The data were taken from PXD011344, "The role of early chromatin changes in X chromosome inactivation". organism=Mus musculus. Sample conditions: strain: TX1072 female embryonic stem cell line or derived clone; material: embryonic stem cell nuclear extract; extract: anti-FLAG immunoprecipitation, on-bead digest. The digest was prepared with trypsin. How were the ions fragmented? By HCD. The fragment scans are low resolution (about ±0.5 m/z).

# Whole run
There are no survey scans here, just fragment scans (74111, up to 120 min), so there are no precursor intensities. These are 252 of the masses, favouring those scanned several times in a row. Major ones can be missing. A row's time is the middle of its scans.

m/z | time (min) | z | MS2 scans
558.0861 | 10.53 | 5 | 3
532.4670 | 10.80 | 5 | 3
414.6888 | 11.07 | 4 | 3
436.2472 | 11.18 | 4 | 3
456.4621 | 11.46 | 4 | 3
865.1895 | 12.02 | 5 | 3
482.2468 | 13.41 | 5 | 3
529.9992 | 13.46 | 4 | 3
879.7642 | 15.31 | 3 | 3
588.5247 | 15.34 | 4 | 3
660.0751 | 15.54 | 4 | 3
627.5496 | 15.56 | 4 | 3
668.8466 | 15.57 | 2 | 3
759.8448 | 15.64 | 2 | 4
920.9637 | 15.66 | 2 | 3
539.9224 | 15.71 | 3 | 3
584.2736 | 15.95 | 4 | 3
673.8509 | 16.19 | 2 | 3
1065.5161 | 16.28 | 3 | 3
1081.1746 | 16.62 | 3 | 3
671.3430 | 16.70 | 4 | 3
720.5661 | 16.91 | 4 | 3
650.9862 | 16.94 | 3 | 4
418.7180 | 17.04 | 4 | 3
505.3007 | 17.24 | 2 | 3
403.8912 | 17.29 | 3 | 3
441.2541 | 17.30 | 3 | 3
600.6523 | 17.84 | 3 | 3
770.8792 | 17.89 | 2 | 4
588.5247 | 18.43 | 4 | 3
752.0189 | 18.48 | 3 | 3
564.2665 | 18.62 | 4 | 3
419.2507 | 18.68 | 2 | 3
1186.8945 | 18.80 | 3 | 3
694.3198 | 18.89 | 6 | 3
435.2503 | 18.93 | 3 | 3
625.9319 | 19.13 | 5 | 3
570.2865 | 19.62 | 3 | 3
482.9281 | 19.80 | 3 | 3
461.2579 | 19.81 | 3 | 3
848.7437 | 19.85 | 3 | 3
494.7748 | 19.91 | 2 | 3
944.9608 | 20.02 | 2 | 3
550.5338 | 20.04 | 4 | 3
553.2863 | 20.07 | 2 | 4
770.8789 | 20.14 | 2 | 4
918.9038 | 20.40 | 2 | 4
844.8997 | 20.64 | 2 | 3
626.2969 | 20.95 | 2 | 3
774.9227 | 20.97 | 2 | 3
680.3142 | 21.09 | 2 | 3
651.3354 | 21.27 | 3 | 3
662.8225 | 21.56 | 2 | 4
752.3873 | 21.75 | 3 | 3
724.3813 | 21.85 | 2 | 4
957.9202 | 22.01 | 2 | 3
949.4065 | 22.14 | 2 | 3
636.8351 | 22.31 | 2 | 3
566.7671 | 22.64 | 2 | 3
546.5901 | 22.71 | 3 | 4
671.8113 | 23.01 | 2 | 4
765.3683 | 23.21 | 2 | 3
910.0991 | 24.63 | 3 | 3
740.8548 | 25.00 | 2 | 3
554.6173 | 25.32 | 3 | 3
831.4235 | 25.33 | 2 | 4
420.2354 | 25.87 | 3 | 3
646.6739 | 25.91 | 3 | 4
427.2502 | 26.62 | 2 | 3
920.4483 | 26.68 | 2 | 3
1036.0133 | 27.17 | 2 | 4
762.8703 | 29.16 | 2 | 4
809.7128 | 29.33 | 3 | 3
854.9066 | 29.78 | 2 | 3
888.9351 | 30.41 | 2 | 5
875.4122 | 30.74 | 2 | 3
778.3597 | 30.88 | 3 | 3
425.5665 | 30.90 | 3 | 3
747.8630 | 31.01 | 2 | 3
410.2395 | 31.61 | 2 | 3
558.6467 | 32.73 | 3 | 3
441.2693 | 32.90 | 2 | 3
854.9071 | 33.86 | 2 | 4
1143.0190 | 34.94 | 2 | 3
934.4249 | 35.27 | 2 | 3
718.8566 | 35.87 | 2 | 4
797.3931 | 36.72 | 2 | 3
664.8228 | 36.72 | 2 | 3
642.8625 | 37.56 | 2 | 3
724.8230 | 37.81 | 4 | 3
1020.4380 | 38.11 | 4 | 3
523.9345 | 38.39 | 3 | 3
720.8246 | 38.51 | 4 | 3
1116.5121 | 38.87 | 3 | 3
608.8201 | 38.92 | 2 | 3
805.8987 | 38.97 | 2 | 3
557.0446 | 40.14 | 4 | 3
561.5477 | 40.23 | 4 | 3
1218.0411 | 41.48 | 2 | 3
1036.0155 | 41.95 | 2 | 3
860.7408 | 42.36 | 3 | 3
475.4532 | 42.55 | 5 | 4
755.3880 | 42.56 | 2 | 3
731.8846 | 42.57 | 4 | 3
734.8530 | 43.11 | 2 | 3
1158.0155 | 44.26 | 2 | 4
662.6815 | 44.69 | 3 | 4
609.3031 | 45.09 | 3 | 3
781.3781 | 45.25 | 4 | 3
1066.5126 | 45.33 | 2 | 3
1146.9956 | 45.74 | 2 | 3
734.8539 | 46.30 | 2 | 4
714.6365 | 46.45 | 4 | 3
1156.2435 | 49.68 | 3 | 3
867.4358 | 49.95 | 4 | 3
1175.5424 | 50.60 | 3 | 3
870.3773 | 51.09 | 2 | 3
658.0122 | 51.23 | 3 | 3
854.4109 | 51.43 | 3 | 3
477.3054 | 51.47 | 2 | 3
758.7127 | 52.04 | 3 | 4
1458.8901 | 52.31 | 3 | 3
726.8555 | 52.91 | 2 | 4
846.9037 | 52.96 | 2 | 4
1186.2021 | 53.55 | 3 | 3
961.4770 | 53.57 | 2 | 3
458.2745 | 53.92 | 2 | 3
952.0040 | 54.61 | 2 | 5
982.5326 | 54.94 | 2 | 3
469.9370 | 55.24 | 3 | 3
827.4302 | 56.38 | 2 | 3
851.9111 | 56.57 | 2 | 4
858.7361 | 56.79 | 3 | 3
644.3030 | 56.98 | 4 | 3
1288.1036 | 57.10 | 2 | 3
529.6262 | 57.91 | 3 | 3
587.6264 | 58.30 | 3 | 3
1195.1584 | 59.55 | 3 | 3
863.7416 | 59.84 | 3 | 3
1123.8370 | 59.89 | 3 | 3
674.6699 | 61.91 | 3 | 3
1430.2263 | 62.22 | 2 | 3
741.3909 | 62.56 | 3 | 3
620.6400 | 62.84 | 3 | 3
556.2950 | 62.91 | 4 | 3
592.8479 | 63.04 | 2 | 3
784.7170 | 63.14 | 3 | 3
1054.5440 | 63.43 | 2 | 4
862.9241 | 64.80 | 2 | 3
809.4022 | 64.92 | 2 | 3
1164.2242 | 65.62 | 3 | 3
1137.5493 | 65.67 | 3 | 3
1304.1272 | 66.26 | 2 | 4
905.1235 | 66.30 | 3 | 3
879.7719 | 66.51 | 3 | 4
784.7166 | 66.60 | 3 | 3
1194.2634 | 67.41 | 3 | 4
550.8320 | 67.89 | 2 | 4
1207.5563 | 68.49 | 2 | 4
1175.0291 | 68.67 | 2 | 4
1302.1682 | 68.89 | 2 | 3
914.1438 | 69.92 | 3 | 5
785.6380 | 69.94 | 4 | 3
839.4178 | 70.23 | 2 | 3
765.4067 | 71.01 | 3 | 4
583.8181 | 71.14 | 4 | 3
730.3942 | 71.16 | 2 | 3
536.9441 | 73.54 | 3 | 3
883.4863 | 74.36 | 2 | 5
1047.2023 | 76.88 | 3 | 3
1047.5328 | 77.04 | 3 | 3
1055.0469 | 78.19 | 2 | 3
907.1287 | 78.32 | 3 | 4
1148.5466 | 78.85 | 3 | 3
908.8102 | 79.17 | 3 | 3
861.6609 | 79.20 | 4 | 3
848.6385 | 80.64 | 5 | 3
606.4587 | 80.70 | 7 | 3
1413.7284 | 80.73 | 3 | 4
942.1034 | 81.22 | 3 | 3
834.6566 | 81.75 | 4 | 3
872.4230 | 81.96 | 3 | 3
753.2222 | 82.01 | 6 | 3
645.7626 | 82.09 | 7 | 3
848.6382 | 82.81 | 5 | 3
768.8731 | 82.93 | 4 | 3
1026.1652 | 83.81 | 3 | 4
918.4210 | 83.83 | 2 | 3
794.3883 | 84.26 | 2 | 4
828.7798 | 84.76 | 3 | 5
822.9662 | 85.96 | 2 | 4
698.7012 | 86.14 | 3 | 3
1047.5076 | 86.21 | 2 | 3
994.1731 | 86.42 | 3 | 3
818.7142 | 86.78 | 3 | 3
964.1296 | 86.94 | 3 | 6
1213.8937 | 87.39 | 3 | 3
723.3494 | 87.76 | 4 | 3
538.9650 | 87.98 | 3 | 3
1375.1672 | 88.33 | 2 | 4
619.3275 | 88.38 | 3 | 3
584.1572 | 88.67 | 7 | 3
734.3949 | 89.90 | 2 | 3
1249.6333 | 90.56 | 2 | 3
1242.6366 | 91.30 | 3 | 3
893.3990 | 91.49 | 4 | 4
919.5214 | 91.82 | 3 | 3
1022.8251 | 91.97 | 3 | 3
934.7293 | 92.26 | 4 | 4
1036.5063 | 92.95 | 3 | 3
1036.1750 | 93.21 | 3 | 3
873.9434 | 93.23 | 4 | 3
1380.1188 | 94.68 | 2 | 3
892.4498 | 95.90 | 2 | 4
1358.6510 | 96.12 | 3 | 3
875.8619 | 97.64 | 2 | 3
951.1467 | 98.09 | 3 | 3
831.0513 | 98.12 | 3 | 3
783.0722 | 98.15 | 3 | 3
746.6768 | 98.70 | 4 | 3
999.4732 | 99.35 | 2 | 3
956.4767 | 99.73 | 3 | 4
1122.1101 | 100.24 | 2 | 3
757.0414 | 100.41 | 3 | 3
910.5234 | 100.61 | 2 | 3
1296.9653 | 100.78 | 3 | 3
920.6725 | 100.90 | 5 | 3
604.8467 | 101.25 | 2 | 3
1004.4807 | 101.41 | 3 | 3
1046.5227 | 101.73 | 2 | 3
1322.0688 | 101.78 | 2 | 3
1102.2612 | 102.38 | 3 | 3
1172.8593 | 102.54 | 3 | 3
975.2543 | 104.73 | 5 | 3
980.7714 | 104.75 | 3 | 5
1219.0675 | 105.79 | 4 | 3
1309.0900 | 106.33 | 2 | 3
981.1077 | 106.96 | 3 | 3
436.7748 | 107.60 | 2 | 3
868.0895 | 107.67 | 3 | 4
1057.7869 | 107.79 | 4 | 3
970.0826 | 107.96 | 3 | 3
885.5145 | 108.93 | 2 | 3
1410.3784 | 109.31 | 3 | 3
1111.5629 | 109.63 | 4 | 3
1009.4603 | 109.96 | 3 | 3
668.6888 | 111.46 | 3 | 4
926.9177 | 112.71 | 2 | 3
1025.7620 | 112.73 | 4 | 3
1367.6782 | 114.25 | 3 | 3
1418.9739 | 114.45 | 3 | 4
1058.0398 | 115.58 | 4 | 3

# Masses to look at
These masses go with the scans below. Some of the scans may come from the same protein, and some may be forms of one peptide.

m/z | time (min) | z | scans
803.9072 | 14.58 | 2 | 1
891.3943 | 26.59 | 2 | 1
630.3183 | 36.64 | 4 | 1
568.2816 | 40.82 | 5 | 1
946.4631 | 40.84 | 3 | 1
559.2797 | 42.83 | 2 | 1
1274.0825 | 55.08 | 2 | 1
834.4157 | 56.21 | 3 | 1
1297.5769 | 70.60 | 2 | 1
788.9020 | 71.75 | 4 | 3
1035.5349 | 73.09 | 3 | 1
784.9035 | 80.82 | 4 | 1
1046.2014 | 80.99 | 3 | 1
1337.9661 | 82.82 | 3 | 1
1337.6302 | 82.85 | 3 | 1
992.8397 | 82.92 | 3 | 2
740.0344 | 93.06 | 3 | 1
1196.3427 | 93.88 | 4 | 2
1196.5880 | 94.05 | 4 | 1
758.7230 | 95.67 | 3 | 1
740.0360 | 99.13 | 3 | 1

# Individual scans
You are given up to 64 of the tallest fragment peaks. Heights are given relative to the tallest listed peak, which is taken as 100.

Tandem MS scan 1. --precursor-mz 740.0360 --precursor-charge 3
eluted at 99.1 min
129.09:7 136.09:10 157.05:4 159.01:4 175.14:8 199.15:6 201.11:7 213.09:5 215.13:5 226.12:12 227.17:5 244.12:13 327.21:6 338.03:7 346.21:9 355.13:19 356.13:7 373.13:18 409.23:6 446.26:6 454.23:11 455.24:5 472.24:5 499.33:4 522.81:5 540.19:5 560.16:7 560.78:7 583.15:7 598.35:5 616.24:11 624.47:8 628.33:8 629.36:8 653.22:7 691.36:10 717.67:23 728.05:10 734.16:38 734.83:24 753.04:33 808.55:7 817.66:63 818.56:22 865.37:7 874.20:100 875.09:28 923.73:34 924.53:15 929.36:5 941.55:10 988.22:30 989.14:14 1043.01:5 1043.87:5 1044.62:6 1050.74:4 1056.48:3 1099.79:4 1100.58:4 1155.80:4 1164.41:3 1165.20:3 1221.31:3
Leading candidate: ENEVLEAWKSLLDACEGRR
Match confidence: secure
Source protein: Spectrin beta chain, non-erythrocytic 1 (Sptbn1, Q62261)
Peak identities:
  159.01 imm W
  175.14 y1
  226.12 b2-H2O
  244.12 b2
  346.21 y6++
  355.13 b3-H2O
  373.13 b3
  454.23 b4-H2O
  472.24 b4
  499.33 y4-H2O
  616.24 y16+++
  624.47 y11++
  691.36 y6
  717.67 y12++
  734.16 prec-H2O+++
  753.04 y13++
  817.66 y14++
  874.20 y15++
  923.73 y16++
  988.22 y17++

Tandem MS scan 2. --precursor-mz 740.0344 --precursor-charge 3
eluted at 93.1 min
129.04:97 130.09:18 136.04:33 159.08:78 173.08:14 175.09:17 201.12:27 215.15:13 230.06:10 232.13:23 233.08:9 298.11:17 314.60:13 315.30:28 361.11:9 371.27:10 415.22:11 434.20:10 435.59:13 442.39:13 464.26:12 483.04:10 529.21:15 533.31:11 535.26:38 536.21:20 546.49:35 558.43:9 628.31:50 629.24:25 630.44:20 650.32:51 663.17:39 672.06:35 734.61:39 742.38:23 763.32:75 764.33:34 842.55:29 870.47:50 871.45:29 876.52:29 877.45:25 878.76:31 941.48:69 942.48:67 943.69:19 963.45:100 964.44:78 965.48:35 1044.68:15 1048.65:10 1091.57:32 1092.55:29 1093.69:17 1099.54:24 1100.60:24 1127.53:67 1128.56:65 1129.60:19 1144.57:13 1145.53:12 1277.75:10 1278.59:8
Leading candidate: RENEVLEAWKSLLDACEGR
Match confidence: secure
Source protein: Spectrin beta chain, non-erythrocytic 1 (Sptbn1, Q62261)
Peak identities:
  129.04 a1
  159.08 imm W
  175.09 y1
  215.15 y2-NH3
  232.13 y2
  314.60 b5++
  361.11 y3
  371.27 b6++
  464.26 y4
  529.21 b4
  535.26 y5
  546.49 y10++
  628.31 b5 or b10++
  650.32 y6
  663.17 b17+++ or b11-H2O++
  672.06 b11++
  763.32 y7
  764.33 y7 13C
  842.55 b14++
  870.47 b7
  871.45 b7 13C
  876.52 y8
  941.48 b8
  963.45 y9
  964.44 y9 13C
  1091.57 y10
  1127.53 b9
  1277.75 y11
  1278.59 y11 13C

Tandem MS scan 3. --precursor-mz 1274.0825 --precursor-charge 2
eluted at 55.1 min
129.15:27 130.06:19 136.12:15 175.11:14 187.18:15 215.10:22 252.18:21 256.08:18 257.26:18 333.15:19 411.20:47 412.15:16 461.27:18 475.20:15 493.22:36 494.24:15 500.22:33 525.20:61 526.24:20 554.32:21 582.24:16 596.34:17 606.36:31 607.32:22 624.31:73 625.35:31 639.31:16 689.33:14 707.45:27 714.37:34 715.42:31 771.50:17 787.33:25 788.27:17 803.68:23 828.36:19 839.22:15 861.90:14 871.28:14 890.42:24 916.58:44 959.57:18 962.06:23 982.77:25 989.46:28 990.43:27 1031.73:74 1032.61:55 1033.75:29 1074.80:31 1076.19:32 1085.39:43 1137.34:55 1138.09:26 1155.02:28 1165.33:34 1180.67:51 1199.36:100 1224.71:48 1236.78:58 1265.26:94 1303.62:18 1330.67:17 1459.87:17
Leading candidate: SWHNVYCVINNQEMGFYKDAK with an M+1 precursor
Match confidence: probable
Other possibilities: SWHNVYCVIN[Deamidated]NQEMGFYKDAK, outside chance
Source protein: Spectrin beta chain, non-erythrocytic 1 (Sptbn1, Q62261)
Peak identities for the first candidate:
  129.15 y1-H2O
  136.12 imm Y
  256.08 b2-H2O
  333.15 y3
  411.20 b3
  412.15 b3 13C
  461.27 y4
  525.20 b4
  526.24 b4 13C
  596.34 a5
  606.36 b5-H2O or y5-H2O
  624.31 y5 or b5
  771.50 y6
  787.33 b6
  828.36 y7
  890.42 b7
  959.57 y8
  962.06 y16++ or b16++
  989.46 b8
  1137.34 y19++
  1330.67 y11

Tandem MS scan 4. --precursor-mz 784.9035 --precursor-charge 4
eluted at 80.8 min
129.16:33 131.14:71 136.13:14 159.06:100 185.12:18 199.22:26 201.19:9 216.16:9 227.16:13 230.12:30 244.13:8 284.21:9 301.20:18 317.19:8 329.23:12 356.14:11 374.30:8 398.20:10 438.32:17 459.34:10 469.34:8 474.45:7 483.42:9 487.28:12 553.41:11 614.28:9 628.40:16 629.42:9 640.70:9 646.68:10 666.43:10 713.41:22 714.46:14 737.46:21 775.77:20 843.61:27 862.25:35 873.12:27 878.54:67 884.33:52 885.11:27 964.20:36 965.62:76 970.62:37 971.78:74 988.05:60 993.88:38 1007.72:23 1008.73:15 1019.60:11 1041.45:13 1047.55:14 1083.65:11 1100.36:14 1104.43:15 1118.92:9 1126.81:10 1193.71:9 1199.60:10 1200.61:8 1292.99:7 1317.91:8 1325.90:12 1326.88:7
Leading candidate: no reliable match

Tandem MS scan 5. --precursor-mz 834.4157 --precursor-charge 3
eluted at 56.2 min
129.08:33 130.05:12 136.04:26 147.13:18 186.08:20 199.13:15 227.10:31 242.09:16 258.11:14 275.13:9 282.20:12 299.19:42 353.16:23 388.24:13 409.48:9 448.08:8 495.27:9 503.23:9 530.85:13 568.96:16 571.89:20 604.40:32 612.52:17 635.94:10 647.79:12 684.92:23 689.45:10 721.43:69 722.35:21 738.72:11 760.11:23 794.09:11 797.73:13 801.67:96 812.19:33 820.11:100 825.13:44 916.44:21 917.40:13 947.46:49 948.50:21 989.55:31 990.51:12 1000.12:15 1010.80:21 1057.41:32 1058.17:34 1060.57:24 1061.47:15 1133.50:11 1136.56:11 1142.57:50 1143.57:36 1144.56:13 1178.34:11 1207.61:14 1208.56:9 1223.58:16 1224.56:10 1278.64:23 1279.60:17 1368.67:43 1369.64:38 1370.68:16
Leading candidate: [Gln->pyro-Glu]-QLQEDAARLQAAYAGDKADDIQK
Match confidence: secure
Source protein: Spectrin beta chain, non-erythrocytic 1 (Sptbn1, Q62261)
Peak identities:
  129.08 y1-H2O
  136.04 imm Y
  147.13 y1
  258.11 y2-NH3
  275.13 y2
  299.19 b5++
  353.16 b3
  388.24 y3
  409.48 y7++
  495.27 y9++
  503.23 y4
  568.96 b10++
  604.40 b11++
  612.52 y11++
  635.94 y18+++
  647.79 y12++
  689.45 y6
  721.43 b13++
  760.11 y21+++
  797.73 y22+++
  989.55 y9
  1000.12 b19++
  1010.80 y19++
  1057.41 b20++
  1060.57 y10
  1061.47 y10 13C
  1136.56 b10
  1178.34 b22++
  1207.61 b11
  1208.56 b11 13C
  1223.58 y11
  1224.56 y11 13C
  1278.64 b12
  1279.60 b12 13C

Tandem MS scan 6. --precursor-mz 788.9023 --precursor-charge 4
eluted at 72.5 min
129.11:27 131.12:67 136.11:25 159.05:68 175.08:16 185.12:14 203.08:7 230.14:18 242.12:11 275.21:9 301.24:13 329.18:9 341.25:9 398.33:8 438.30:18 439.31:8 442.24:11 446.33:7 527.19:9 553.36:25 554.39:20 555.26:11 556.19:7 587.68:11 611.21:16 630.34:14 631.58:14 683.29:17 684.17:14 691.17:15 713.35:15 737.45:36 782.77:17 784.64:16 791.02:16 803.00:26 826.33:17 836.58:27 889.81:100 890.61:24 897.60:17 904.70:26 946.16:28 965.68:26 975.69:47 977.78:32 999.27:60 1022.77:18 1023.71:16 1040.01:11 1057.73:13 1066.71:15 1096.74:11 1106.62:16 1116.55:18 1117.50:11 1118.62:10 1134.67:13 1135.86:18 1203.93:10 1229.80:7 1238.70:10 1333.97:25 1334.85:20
Leading candidate: SAASGIPYHSEVPVSLKEAIC[Trioxidation]EVALDYKK
Match confidence: probable
Source protein: Spectrin beta chain, non-erythrocytic 1 (Sptbn1, Q62261)
Peak identities:
  129.11 y1-H2O
  131.12 a2
  136.11 imm Y
  159.05 b2
  230.14 b3
  275.21 y2
  438.30 y3
  553.36 y4
  737.45 y6
  784.64 prec-H2O++++
  803.00 y21+++
  836.58 y7
  889.81 y23+++
  965.68 y8
  977.78 y17++
  999.27 y27+++
  1022.77 y28+++
  1116.55 y9
  1117.50 y9 13C
  1203.93 y21++
  1229.80 y10
  1333.97 y23++

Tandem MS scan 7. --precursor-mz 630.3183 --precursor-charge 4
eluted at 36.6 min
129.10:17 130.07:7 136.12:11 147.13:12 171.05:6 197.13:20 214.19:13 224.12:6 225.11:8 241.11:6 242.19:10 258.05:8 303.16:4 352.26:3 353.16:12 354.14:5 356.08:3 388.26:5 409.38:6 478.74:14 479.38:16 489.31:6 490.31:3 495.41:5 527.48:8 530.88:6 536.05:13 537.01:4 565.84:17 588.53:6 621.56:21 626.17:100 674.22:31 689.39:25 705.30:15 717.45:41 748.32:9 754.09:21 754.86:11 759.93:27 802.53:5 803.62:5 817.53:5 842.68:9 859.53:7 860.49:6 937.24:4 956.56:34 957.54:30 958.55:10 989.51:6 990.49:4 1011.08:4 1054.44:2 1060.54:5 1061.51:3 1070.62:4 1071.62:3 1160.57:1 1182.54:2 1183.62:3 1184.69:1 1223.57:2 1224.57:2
Against scan 5, the neutral mass is about 17.02 Da heavier. Shared peaks include scan 5's y3, y6, y7++, y9, y9++, y10, y11 and y21+++. Shifted by that mass: scan 5's b11 to 1224.57.
Leading candidate: QLQEDAARLQAAYAGDKADDIQK
Match confidence: secure
Source protein: Spectrin beta chain, non-erythrocytic 1 (Sptbn1, Q62261)
Peak identities:
  129.10 y1-H2O
  136.12 imm Y
  147.13 y1
  214.19 a2
  224.12 b2-H2O
  225.11 b2-NH3
  242.19 b2
  258.05 y2-NH3
  352.26 b3-H2O
  353.16 b3-NH3
  388.26 y3
  409.38 y7++
  495.41 y9++
  588.53 y16+++
  626.17 prec-H2O++++
  674.22 y19+++
  689.39 y6
  717.45 y20+++
  759.93 y21+++
  817.53 y7
  842.68 b16-H2O++
  989.51 y9
  990.49 y9 13C
  1060.54 y10
  1061.51 y10 13C
  1223.57 y11
  1224.57 b11

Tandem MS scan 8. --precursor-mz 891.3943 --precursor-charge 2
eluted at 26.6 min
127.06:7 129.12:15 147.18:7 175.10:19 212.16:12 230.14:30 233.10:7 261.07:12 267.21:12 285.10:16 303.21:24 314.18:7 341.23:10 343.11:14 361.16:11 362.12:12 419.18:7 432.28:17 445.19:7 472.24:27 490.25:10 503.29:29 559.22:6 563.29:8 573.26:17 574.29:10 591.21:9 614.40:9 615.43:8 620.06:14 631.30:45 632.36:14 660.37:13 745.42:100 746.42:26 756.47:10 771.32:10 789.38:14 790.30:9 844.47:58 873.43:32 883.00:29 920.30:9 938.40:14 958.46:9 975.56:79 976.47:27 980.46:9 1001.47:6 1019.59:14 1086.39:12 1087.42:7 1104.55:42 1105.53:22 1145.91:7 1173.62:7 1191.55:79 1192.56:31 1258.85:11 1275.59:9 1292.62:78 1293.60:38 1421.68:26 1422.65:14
Leading candidate: AGTMETSEMVNGAAEQR
Match confidence: secure
Source protein: Spectrin beta chain, non-erythrocytic 1 (Sptbn1, Q62261)
Peak identities:
  129.12 b2
  175.10 y1
  212.16 b3-H2O
  230.14 b3
  303.21 y2
  343.11 b4-H2O
  361.16 b4
  432.28 y3
  472.24 b5-H2O
  490.25 b5
  503.29 y4
  563.29 a6
  573.26 b6-H2O
  574.29 y5
  591.21 b6
  614.40 y6-NH3
  631.30 y6
  632.36 y6 13C
  660.37 b7-H2O
  745.42 y7
  746.42 y7 13C
  789.38 b8-H2O
  790.30 b8-H2O 13C
  844.47 y8
  920.30 b9-H2O
  938.40 b9
  958.46 y9-NH3
  975.56 y9
  976.47 y9 13C
  1104.55 y10
  1105.53 y10 13C
  1173.62 y11-H2O
  1191.55 y11
  1192.56 y11 13C
  1275.59 y12-NH3
  1292.62 y12
  1293.60 y12 13C
  1421.68 y13
  1422.65 y13 13C

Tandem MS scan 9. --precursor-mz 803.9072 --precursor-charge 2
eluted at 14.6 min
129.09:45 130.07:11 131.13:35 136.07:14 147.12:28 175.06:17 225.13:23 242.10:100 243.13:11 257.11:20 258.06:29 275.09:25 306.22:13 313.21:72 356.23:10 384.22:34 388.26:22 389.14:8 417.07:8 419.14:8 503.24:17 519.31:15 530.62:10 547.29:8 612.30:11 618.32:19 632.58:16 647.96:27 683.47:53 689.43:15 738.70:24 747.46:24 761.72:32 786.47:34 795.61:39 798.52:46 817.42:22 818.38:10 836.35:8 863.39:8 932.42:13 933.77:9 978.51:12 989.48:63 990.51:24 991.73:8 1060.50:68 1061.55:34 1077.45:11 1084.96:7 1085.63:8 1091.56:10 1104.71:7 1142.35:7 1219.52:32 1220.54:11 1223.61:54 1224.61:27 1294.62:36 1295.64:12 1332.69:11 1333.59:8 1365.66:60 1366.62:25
Relative to scan 7, the neutral mass is about 911.44 Da lighter. The peaks in common include scan 7's y1, y3, y6, y7, y9, y10 and y11. Moved by the same mass: scan 7's b11 to 313.21 (b3 here).
Leading candidate: LQAAYAGDKADDIQK
Match confidence: secure
Source protein: Spectrin beta chain, non-erythrocytic 1 (Sptbn1, Q62261)
Peak identities:
  129.09 y1-H2O
  136.07 imm Y
  147.12 y1
  225.13 b2-NH3
  242.10 b2
  257.11 y2-H2O
  258.06 y2-NH3
  275.09 y2
  313.21 b3
  356.23 a4
  384.22 b4
  388.26 y3
  389.14 y3 13C
  503.24 y4
  519.31 a5
  547.29 b5
  612.30 y11++
  618.32 y5 or b6
  647.96 y12++
  683.47 y13++
  689.43 y6
  747.46 y14++
  817.42 y7
  818.38 y7 13C
  932.42 y8
  989.48 y9
  990.51 y9 13C
  1060.50 y10
  1061.55 y10 13C
  1104.71 b11
  1219.52 b12
  1220.54 b12 13C
  1223.61 y11
  1224.61 y11 13C
  1294.62 y12
  1295.64 y12 13C
  1332.69 b13
  1333.59 b13 13C
  1365.66 y13
  1366.62 y13 13C

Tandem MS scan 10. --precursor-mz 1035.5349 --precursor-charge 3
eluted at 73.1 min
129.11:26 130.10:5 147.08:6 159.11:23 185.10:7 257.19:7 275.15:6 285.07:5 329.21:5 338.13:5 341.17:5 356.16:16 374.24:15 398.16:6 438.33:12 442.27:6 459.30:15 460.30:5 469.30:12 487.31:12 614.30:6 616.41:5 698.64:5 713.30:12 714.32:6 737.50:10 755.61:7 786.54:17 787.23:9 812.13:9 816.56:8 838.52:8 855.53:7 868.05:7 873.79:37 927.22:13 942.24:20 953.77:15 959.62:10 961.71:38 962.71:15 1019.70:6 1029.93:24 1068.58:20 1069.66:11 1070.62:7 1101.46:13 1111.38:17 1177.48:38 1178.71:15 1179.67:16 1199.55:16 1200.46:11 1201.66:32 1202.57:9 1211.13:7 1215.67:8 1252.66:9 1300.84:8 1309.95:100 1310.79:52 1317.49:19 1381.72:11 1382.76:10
Compared with scan 6, the neutral mass is about 48.00 Da lighter. Recurring here: scan 6's b2, y2, y3 and y6. Shifted by that mass, divided by the ion's charge: that scan's y9 to 1068.58, y21++ to 1179.67, y23++ to 1309.95, y23+++ to 873.79.
Leading candidate: SAASGIPYHSEVPVSLKEAICEVALDYKK
Match confidence: secure
Source protein: Spectrin beta chain, non-erythrocytic 1 (Sptbn1, Q62261)
Peak identities:
  129.11 y1-H2O
  147.08 y1
  159.11 b2
  257.19 y2-H2O
  275.15 y2
  356.16 b5-H2O
  374.24 b5
  438.33 y3
  459.30 a6
  469.30 b6-H2O
  487.31 b6
  698.64 b14++
  737.50 y6
  755.61 y13++
  812.13 y14++
  855.53 y15++
  873.79 y23+++
  927.22 b18++
  953.77 y17++ or b19-H2O++
  1029.93 prec-H2O+++
  1068.58 y9
  1069.66 y9 13C
  1111.38 y20++
  1179.67 y21++
  1199.55 b12
  1200.46 b12 13C
  1211.13 b24-H2O++
  1252.66 y11
  1300.84 y23-H2O++
  1309.95 y23++
  1381.72 y12
  1382.76 y12 13C

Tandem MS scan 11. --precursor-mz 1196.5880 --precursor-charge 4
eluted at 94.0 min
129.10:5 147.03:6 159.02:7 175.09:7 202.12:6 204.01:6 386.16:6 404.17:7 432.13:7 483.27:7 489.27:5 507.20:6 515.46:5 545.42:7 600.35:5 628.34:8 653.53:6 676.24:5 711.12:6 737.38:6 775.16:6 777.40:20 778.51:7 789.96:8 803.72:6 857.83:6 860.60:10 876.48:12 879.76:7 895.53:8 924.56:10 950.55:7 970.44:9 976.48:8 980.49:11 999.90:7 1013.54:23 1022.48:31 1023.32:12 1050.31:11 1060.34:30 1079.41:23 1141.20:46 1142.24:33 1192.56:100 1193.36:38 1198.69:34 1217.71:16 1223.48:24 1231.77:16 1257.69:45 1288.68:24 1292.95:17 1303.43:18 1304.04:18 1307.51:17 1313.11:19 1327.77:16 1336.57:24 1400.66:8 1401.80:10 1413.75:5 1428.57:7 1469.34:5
Leading candidate: LFQLNREVDDLEQWIAEREVVAGSHELGQDYEHVTMLQER with an M+1 precursor
Match confidence: uncertain
Other possibilities: LFQLN[Deamidated]REVDDLEQWIAEREVVAGSHELGQDYEHVTMLQER, outside chance; LFQ[Deamidated]LNREVDDLEQWIAEREVVAGSHELGQDYEHVTMLQER, outside chance
Source protein: Spectrin beta chain, non-erythrocytic 1 (Sptbn1, Q62261), if the peptide is right
Peak identities for the first candidate:
  159.02 imm W
  175.09 y1
  432.13 y3
  507.20 y8++
  545.42 y4
  653.53 y10++
  676.24 y5
  711.12 y11++
  775.16 y12++
  777.40 y6
  778.51 y6 13C
  876.48 y7
  895.53 y23+++
  924.56 y15++
  950.55 b15++
  1013.54 y8
  1022.48 b26+++
  1060.34 b27+++
  1141.20 y20-H2O++ or y29-H2O+++
  1223.48 y31+++
  1257.69 b32+++
  1288.68 y10-NH3 or y33-H2O+++
  1327.77 b22++

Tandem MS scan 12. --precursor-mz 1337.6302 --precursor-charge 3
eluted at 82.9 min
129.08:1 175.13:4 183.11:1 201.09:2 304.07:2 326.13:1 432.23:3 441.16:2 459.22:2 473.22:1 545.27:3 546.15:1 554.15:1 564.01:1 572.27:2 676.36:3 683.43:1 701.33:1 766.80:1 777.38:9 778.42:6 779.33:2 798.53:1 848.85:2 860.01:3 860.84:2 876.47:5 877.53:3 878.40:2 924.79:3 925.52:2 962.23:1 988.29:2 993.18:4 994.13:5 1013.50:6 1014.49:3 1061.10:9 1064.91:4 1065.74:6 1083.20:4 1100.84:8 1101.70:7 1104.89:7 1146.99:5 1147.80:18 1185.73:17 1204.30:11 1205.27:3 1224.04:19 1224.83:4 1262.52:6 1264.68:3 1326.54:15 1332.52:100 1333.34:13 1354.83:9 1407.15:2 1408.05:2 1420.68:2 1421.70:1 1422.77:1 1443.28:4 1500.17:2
Leading candidate: EVDDLEQWIAEREVVAGSHELGQDYEHVTMLQER
Match confidence: secure
Source protein: Spectrin beta chain, non-erythrocytic 1 (Sptbn1, Q62261)
Peak identities:
  175.13 y1
  304.07 y2
  432.23 y3
  441.16 b4-H2O
  545.27 y4
  546.15 y4 13C
  676.36 y5
  777.38 y6
  860.01 y14++
  876.47 y7
  877.53 y7 13C
  993.18 y16++
  1013.50 y8
  1014.49 y8 13C
  1064.91 y18++
  1100.84 y19++
  1146.99 b20++
  1407.15 y24++
  1420.68 y11
  1421.70 y11 13C

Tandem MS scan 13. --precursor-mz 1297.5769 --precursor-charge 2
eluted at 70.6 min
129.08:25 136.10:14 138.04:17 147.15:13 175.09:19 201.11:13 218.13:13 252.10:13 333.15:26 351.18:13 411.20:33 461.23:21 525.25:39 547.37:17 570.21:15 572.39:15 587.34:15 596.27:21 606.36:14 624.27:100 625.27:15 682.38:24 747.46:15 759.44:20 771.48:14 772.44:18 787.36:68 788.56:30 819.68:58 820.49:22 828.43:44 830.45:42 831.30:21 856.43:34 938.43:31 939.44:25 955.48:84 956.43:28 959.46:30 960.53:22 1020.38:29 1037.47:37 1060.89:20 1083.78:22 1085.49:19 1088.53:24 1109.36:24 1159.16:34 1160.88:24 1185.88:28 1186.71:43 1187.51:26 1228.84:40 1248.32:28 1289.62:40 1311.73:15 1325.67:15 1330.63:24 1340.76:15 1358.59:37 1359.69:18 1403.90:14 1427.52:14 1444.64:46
Leading candidate: SWHNVYC[Trioxidation]VINNQEMGFYKDAK
Match confidence: probable
Source protein: Spectrin beta chain, non-erythrocytic 1 (Sptbn1, Q62261)
Peak identities:
  129.08 y1-H2O
  136.10 imm Y
  147.15 y1
  201.11 y2-NH3
  218.13 y2
  333.15 y3
  411.20 b3
  461.23 y4
  525.25 b4
  596.27 a5
  606.36 y5-H2O or b5-H2O
  624.27 b5 or y5
  759.44 a6
  771.48 y6
  787.36 b6
  788.56 b6 13C
  828.43 y7
  938.43 b7
  959.46 y8
  960.53 y8 13C
  1020.38 b8-NH3
  1037.47 b8
  1088.53 y9
  1330.63 y11
  1444.64 y12

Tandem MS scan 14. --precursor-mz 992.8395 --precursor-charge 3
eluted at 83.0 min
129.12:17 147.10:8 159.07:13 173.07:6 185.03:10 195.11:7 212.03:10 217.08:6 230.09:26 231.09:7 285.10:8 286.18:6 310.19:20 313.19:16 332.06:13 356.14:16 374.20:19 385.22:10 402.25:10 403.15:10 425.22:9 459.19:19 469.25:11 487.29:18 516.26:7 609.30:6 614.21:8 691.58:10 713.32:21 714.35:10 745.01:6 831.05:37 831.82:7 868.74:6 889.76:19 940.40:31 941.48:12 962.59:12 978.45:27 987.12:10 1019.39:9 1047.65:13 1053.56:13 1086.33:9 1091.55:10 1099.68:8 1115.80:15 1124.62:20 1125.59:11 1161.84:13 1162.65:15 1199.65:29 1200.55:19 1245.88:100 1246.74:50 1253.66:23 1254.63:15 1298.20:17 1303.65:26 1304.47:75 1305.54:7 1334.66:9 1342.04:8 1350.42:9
Compared with scan 10, the neutral mass is about 128.09 Da lighter. The peaks in common include scan 10's b2, b5, b6, b12 and y1. Moved by the same mass: scan 10's y3 to 310.19 (y2 here), y6 to 609.30 (y5 here), y9 to 940.40 (y8 here), y11 to 1124.62 (y10 here), y12 to 1253.66 (y11 here).
Leading candidate: SAASGIPYHSEVPVSLKEAICEVALDYK
Match confidence: secure
Source protein: Spectrin beta chain, non-erythrocytic 1 (Sptbn1, Q62261)
Peak identities:
  129.12 y1-H2O
  147.10 y1
  159.07 b2
  212.03 b3-H2O
  230.09 b3
  310.19 y2
  356.14 b5-H2O
  374.20 b5
  425.22 y3
  469.25 b6-H2O
  487.29 b6
  609.30 y5
  691.58 y12++
  831.05 y22+++
  868.74 y23+++
  889.76 y16++
  940.40 y8
  941.48 y8 13C
  962.59 b19++
  987.12 prec-H2O+++
  1019.39 b20++
  1053.56 y9
  1115.80 y20++
  1124.62 y10
  1125.59 y10 13C
  1199.65 b12
  1200.55 b12 13C
  1245.88 y22++
  1253.66 y11
  1254.63 y11 13C
  1334.66 b26++

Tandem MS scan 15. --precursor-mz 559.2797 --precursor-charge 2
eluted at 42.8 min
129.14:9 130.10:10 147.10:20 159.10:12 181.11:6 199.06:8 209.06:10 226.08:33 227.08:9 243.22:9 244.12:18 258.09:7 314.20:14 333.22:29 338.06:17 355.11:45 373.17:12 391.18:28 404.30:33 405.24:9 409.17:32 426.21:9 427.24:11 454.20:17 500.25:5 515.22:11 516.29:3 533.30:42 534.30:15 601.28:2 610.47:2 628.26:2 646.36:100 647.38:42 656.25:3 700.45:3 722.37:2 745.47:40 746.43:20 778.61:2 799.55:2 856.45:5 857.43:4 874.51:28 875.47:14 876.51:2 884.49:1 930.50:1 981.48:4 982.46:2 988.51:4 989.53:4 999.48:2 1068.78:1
Leading candidate: ENEVLEAWK
Match confidence: secure
Source protein: Spectrin beta chain, non-erythrocytic 1 (Sptbn1, Q62261)
Peak identities:
  129.14 y1-H2O
  130.10 y1-NH3
  147.10 y1
  159.10 imm W
  226.08 b2-H2O
  244.12 b2
  333.22 y2
  355.11 b3-H2O
  373.17 b3
  404.30 y3
  405.24 y3 13C
  454.20 b4-H2O
  515.22 y4-H2O
  533.30 y4
  534.30 y4 13C
  628.26 y5-H2O
  646.36 y5
  647.38 y5 13C
  745.47 y6
  746.43 y6 13C
  856.45 y7-H2O
  874.51 y7
  875.47 y7 13C
  988.51 y8

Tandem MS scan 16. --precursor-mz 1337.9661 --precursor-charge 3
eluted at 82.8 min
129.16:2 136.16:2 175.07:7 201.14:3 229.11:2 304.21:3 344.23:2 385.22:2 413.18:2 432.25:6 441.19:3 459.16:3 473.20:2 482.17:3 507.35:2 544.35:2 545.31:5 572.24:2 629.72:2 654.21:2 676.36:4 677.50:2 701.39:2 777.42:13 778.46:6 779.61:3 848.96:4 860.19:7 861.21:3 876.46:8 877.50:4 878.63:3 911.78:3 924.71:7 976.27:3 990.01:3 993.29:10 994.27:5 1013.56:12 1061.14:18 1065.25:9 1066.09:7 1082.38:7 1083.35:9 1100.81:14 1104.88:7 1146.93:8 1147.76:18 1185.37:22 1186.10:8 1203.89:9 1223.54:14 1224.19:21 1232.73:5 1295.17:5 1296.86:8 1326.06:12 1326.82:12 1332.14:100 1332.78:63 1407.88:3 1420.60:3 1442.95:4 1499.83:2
Leading candidate: EVDDLEQWIAEREVVAGSHELGQDYEHVTMLQER with an M+1 precursor
Match confidence: favoured
Other possibilities: EVDDLEQWIAEREVVAGSHELGQ[Deamidated]DYEHVTMLQER, outside chance
Source protein: Spectrin beta chain, non-erythrocytic 1 (Sptbn1, Q62261)
Peak identities for the first candidate:
  136.16 imm Y
  175.07 y1
  201.14 a2
  229.11 b2
  304.21 y2
  344.23 b3
  432.25 y3
  441.19 b4-H2O
  459.16 b4
  507.35 y8++
  545.31 y4
  572.24 b5
  676.36 y5
  677.50 y5 13C
  701.39 b6
  777.42 y6
  778.46 y6 13C
  876.46 y7
  877.50 y7 13C
  993.29 y16++
  1013.56 y8
  1065.25 y18++
  1100.81 y19++
  1185.37 y30+++
  1203.89 b21++
  1420.60 y11
  1499.83 b26++

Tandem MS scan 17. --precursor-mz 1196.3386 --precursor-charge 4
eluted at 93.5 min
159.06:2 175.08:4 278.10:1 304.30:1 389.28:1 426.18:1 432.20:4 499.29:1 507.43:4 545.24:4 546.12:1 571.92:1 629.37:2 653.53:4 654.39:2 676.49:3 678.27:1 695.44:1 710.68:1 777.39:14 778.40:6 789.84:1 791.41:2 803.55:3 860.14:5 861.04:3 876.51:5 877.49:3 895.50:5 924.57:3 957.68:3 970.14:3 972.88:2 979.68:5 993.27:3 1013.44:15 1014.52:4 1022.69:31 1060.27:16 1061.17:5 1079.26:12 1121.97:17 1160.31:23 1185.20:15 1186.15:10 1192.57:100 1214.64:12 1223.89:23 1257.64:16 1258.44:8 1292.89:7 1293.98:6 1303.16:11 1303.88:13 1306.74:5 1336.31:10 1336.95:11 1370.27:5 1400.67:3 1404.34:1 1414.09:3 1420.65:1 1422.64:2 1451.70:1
Relative to scan 12, the neutral mass is about 771.46 Da heavier. Recurring here: that scan's y1, y3, y4, y5, y6, y7, y8 and y14++.
Leading candidate: LFQLNREVDDLEQWIAEREVVAGSHELGQDYEHVTMLQER
Match confidence: secure
Source protein: Spectrin beta chain, non-erythrocytic 1 (Sptbn1, Q62261)
Peak identities:
  159.06 imm W
  175.08 y1
  432.20 y3
  507.43 y8++
  545.24 y4
  546.12 y4 13C
  653.53 y10++
  676.49 y5
  777.39 y6
  778.40 y6 13C
  803.55 y13++
  860.14 y14++
  876.51 y7
  877.49 y7 13C
  924.57 y15++
  1013.44 y8
  1014.52 y8 13C
  1060.27 b27+++
  1079.26 b28+++
  1121.97 b29+++
  1160.31 b30+++
  1185.20 y30+++
  1214.64 b31+++
  1257.64 b32+++
  1303.16 b33+++
  1336.31 b34+++

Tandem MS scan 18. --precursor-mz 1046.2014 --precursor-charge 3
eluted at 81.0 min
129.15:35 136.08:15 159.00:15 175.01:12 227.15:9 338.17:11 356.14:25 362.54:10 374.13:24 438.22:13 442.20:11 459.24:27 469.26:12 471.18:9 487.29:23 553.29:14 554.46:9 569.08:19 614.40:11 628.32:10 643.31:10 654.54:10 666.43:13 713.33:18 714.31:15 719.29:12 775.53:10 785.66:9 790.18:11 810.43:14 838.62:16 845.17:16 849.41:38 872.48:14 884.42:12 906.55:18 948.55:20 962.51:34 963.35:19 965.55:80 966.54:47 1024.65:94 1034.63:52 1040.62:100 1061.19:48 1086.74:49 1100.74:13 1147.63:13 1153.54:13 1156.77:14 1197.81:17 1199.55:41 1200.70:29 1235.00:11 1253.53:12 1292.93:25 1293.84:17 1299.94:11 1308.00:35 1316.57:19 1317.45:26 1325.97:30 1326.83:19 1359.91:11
Leading candidate: SAASGIPYHSEVPVSLKEAIC[Dioxidation]EVALDYKK
Match confidence: outside chance
Source protein: Spectrin beta chain, non-erythrocytic 1 (Sptbn1, Q62261), if the peptide is right
Peak identities:
  129.15 y1-H2O
  136.08 imm Y
  159.00 b2
  356.14 b5-H2O
  374.13 b5
  438.22 y3
  459.24 a6
  469.26 b6-H2O
  487.29 b6
  553.29 y4
  666.43 y5
  884.42 b9
  948.55 y8-NH3
  962.51 b19++
  965.55 y8
  966.54 y8 13C
  1040.62 prec-H2O+++
  1086.74 b21++
  1100.74 y9 or b11
  1199.55 b12
  1292.93 b25++
  1325.97 y23++

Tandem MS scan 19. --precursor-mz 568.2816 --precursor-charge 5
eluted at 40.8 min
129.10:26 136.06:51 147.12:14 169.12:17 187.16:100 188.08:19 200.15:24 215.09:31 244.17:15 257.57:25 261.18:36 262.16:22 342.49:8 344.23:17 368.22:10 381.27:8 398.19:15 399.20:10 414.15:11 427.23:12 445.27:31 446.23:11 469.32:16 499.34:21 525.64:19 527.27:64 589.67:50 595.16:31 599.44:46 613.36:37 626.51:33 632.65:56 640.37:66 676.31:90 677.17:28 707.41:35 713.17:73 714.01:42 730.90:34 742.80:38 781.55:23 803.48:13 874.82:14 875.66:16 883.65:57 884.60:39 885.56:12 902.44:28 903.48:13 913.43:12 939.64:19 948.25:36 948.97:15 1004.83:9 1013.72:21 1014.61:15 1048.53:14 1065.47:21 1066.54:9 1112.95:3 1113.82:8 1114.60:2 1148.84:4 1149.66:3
Leading candidate: TLETPAAQMEGFLNRKHEWEAHNK
Match confidence: secure
Source protein: Spectrin beta chain, non-erythrocytic 1 (Sptbn1, Q62261)
Peak identities:
  129.10 y1-H2O
  147.12 y1
  187.16 a2
  215.09 b2
  244.17 y2-NH3
  261.18 y2
  344.23 b3
  381.27 y3-NH3
  398.19 y3
  427.23 b4-H2O
  445.27 b4
  446.23 b4 13C
  469.32 y4
  589.67 y14+++
  613.36 b6
  632.65 y15+++
  676.31 y16+++
  742.80 y18+++
  781.55 y12++
  883.65 y14++
  913.43 y7
  948.25 y15++
  1013.72 y16++
  1112.95 y18++
  1148.84 y19++

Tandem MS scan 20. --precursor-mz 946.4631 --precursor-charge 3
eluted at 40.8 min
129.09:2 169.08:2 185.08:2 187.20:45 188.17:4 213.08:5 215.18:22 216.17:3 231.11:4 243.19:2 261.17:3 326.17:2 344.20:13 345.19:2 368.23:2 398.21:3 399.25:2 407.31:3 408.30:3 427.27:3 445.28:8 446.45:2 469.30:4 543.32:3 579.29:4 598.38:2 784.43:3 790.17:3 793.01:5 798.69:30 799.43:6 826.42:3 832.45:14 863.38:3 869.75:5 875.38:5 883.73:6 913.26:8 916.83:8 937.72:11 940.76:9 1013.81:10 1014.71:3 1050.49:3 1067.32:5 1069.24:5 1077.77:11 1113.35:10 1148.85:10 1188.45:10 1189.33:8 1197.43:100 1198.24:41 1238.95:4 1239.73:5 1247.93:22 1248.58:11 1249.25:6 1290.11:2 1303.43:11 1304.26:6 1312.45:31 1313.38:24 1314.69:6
Same neutral mass as scan 19, in a different charge state and at about the same time. Shared peaks include scan 19's b4, y2, y3, y4, y14++, y16++, y18++ and y19++.
Leading candidate: TLETPAAQMEGFLNRKHEWEAHNK
Match confidence: secure
Source protein: Spectrin beta chain, non-erythrocytic 1 (Sptbn1, Q62261)
Peak identities:
  129.09 y1-H2O
  187.20 a2
  215.18 b2
  243.19 y2-H2O
  261.17 y2
  344.20 b3
  398.21 y3
  427.27 b4-H2O
  445.28 b4
  446.45 b4 13C
  469.30 y4
  598.38 y5
  784.43 y6
  798.69 y20+++
  832.45 y21+++
  883.73 y14++
  940.76 prec-H2O+++
  1013.81 y16++
  1050.49 y8
  1077.77 y17++
  1113.35 y18++
  1148.85 y19++
  1188.45 y20-H2O++ or y20-NH3++
  1197.43 y20++
  1247.93 y21++
  1303.43 y22-H2O++
  1312.45 y22++

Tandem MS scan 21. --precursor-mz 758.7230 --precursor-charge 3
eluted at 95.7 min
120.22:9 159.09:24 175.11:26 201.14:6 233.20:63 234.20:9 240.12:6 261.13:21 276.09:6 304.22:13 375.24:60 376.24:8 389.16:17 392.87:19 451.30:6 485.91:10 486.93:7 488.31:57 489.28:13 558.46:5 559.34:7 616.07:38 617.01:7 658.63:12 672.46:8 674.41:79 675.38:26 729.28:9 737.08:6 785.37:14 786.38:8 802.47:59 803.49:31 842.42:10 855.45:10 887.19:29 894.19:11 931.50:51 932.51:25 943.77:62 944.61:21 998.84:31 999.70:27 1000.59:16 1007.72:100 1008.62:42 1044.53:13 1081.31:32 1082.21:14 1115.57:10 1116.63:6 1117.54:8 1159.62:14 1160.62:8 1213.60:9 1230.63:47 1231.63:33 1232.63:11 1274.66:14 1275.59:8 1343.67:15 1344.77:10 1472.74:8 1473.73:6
Leading candidate: LFQLNREVDDLEQWIAER
Match confidence: secure
Source protein: Spectrin beta chain, non-erythrocytic 1 (Sptbn1, Q62261)
Peak identities:
  120.22 imm F
  159.09 imm W
  175.11 y1
  233.20 a2
  261.13 b2
  304.22 y2
  375.24 y3
  376.24 y3 13C
  389.16 b3
  451.30 b7++
  488.31 y4
  489.28 y4 13C
  558.46 b9++
  616.07 b10++
  672.46 b11++
  674.41 y5
  675.38 y5 13C
  737.08 b12++
  785.37 y6-NH3
  786.38 y6-NH3 13C
  802.47 y6
  803.49 y6 13C
  887.19 y14++
  894.19 b14++
  931.50 y7
  932.51 y7 13C
  943.77 y15++
  1007.72 y16++
  1044.53 y8
  1081.31 y17++
  1115.57 b9
  1116.63 b9 13C
  1159.62 y9
  1160.62 y9 13C
  1213.60 b10-NH3
  1230.63 b10
  1231.63 b10 13C
  1274.66 y10
  1275.59 y10 13C
  1343.67 b11
  1344.77 b11 13C
  1472.74 b12
  1473.73 b12 13C

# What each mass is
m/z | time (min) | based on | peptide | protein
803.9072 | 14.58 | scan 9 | LQAAYAGDKADDIQK | Sptbn1
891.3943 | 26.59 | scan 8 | AGTMETSEMVNGAAEQR | Sptbn1
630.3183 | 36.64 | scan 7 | QLQEDAARLQAAYAGDKADDIQK | Sptbn1
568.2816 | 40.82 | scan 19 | TLETPAAQMEGFLNRKHEWEAHNK | Sptbn1
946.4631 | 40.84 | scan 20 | TLETPAAQMEGFLNRKHEWEAHNK | Sptbn1
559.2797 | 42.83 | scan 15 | ENEVLEAWK | Sptbn1
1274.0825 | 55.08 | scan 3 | SWHNVYCVINNQEMGFYKDAK with an M+1 precursor | Sptbn1
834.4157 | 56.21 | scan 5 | [Gln->pyro-Glu]-QLQEDAARLQAAYAGDKADDIQK | Sptbn1
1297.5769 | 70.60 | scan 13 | SWHNVYC[Trioxidation]VINNQEMGFYKDAK | Sptbn1
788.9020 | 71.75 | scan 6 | SAASGIPYHSEVPVSLKEAIC[Trioxidation]EVALDYKK | Sptbn1
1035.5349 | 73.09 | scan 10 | SAASGIPYHSEVPVSLKEAICEVALDYKK | Sptbn1
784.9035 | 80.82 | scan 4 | unassigned | -
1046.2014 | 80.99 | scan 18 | SAASGIPYHSEVPVSLKEAIC[Dioxidation]EVALDYKK (only a guess) | Sptbn1, if the peptide is right
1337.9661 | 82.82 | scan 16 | EVDDLEQWIAEREVVAGSHELGQDYEHVTMLQER with an M+1 precursor (modification uncertain) | Sptbn1
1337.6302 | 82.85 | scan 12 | EVDDLEQWIAEREVVAGSHELGQDYEHVTMLQER | Sptbn1
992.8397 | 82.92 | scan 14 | SAASGIPYHSEVPVSLKEAICEVALDYK | Sptbn1
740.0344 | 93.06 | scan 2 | RENEVLEAWKSLLDACEGR | Sptbn1
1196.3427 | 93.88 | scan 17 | LFQLNREVDDLEQWIAEREVVAGSHELGQDYEHVTMLQER | Sptbn1
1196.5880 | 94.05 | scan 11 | LFQLNREVDDLEQWIAEREVVAGSHELGQDYEHVTMLQER with an M+1 precursor (only a guess) | Sptbn1, if the peptide is right
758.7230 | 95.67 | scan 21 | LFQLNREVDDLEQWIAER | Sptbn1
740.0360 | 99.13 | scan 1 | ENEVLEAWKSLLDACEGRR | Sptbn1

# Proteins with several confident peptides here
- Scans 1, 2, 3, 5, 6, 7, 8, 9, 10, 12, 13, 14, 15, 16, 17, 19, 20 and 21: 13 peptides of Spectrin beta chain, non-erythrocytic 1 (Sptbn1, Q62261). These scans cover residues 1700-1739, 1862-1904, 2141-2157, 2191-2214 and 2220-2269 of its 2363 residues. Scans 11 and 18 may belong here too.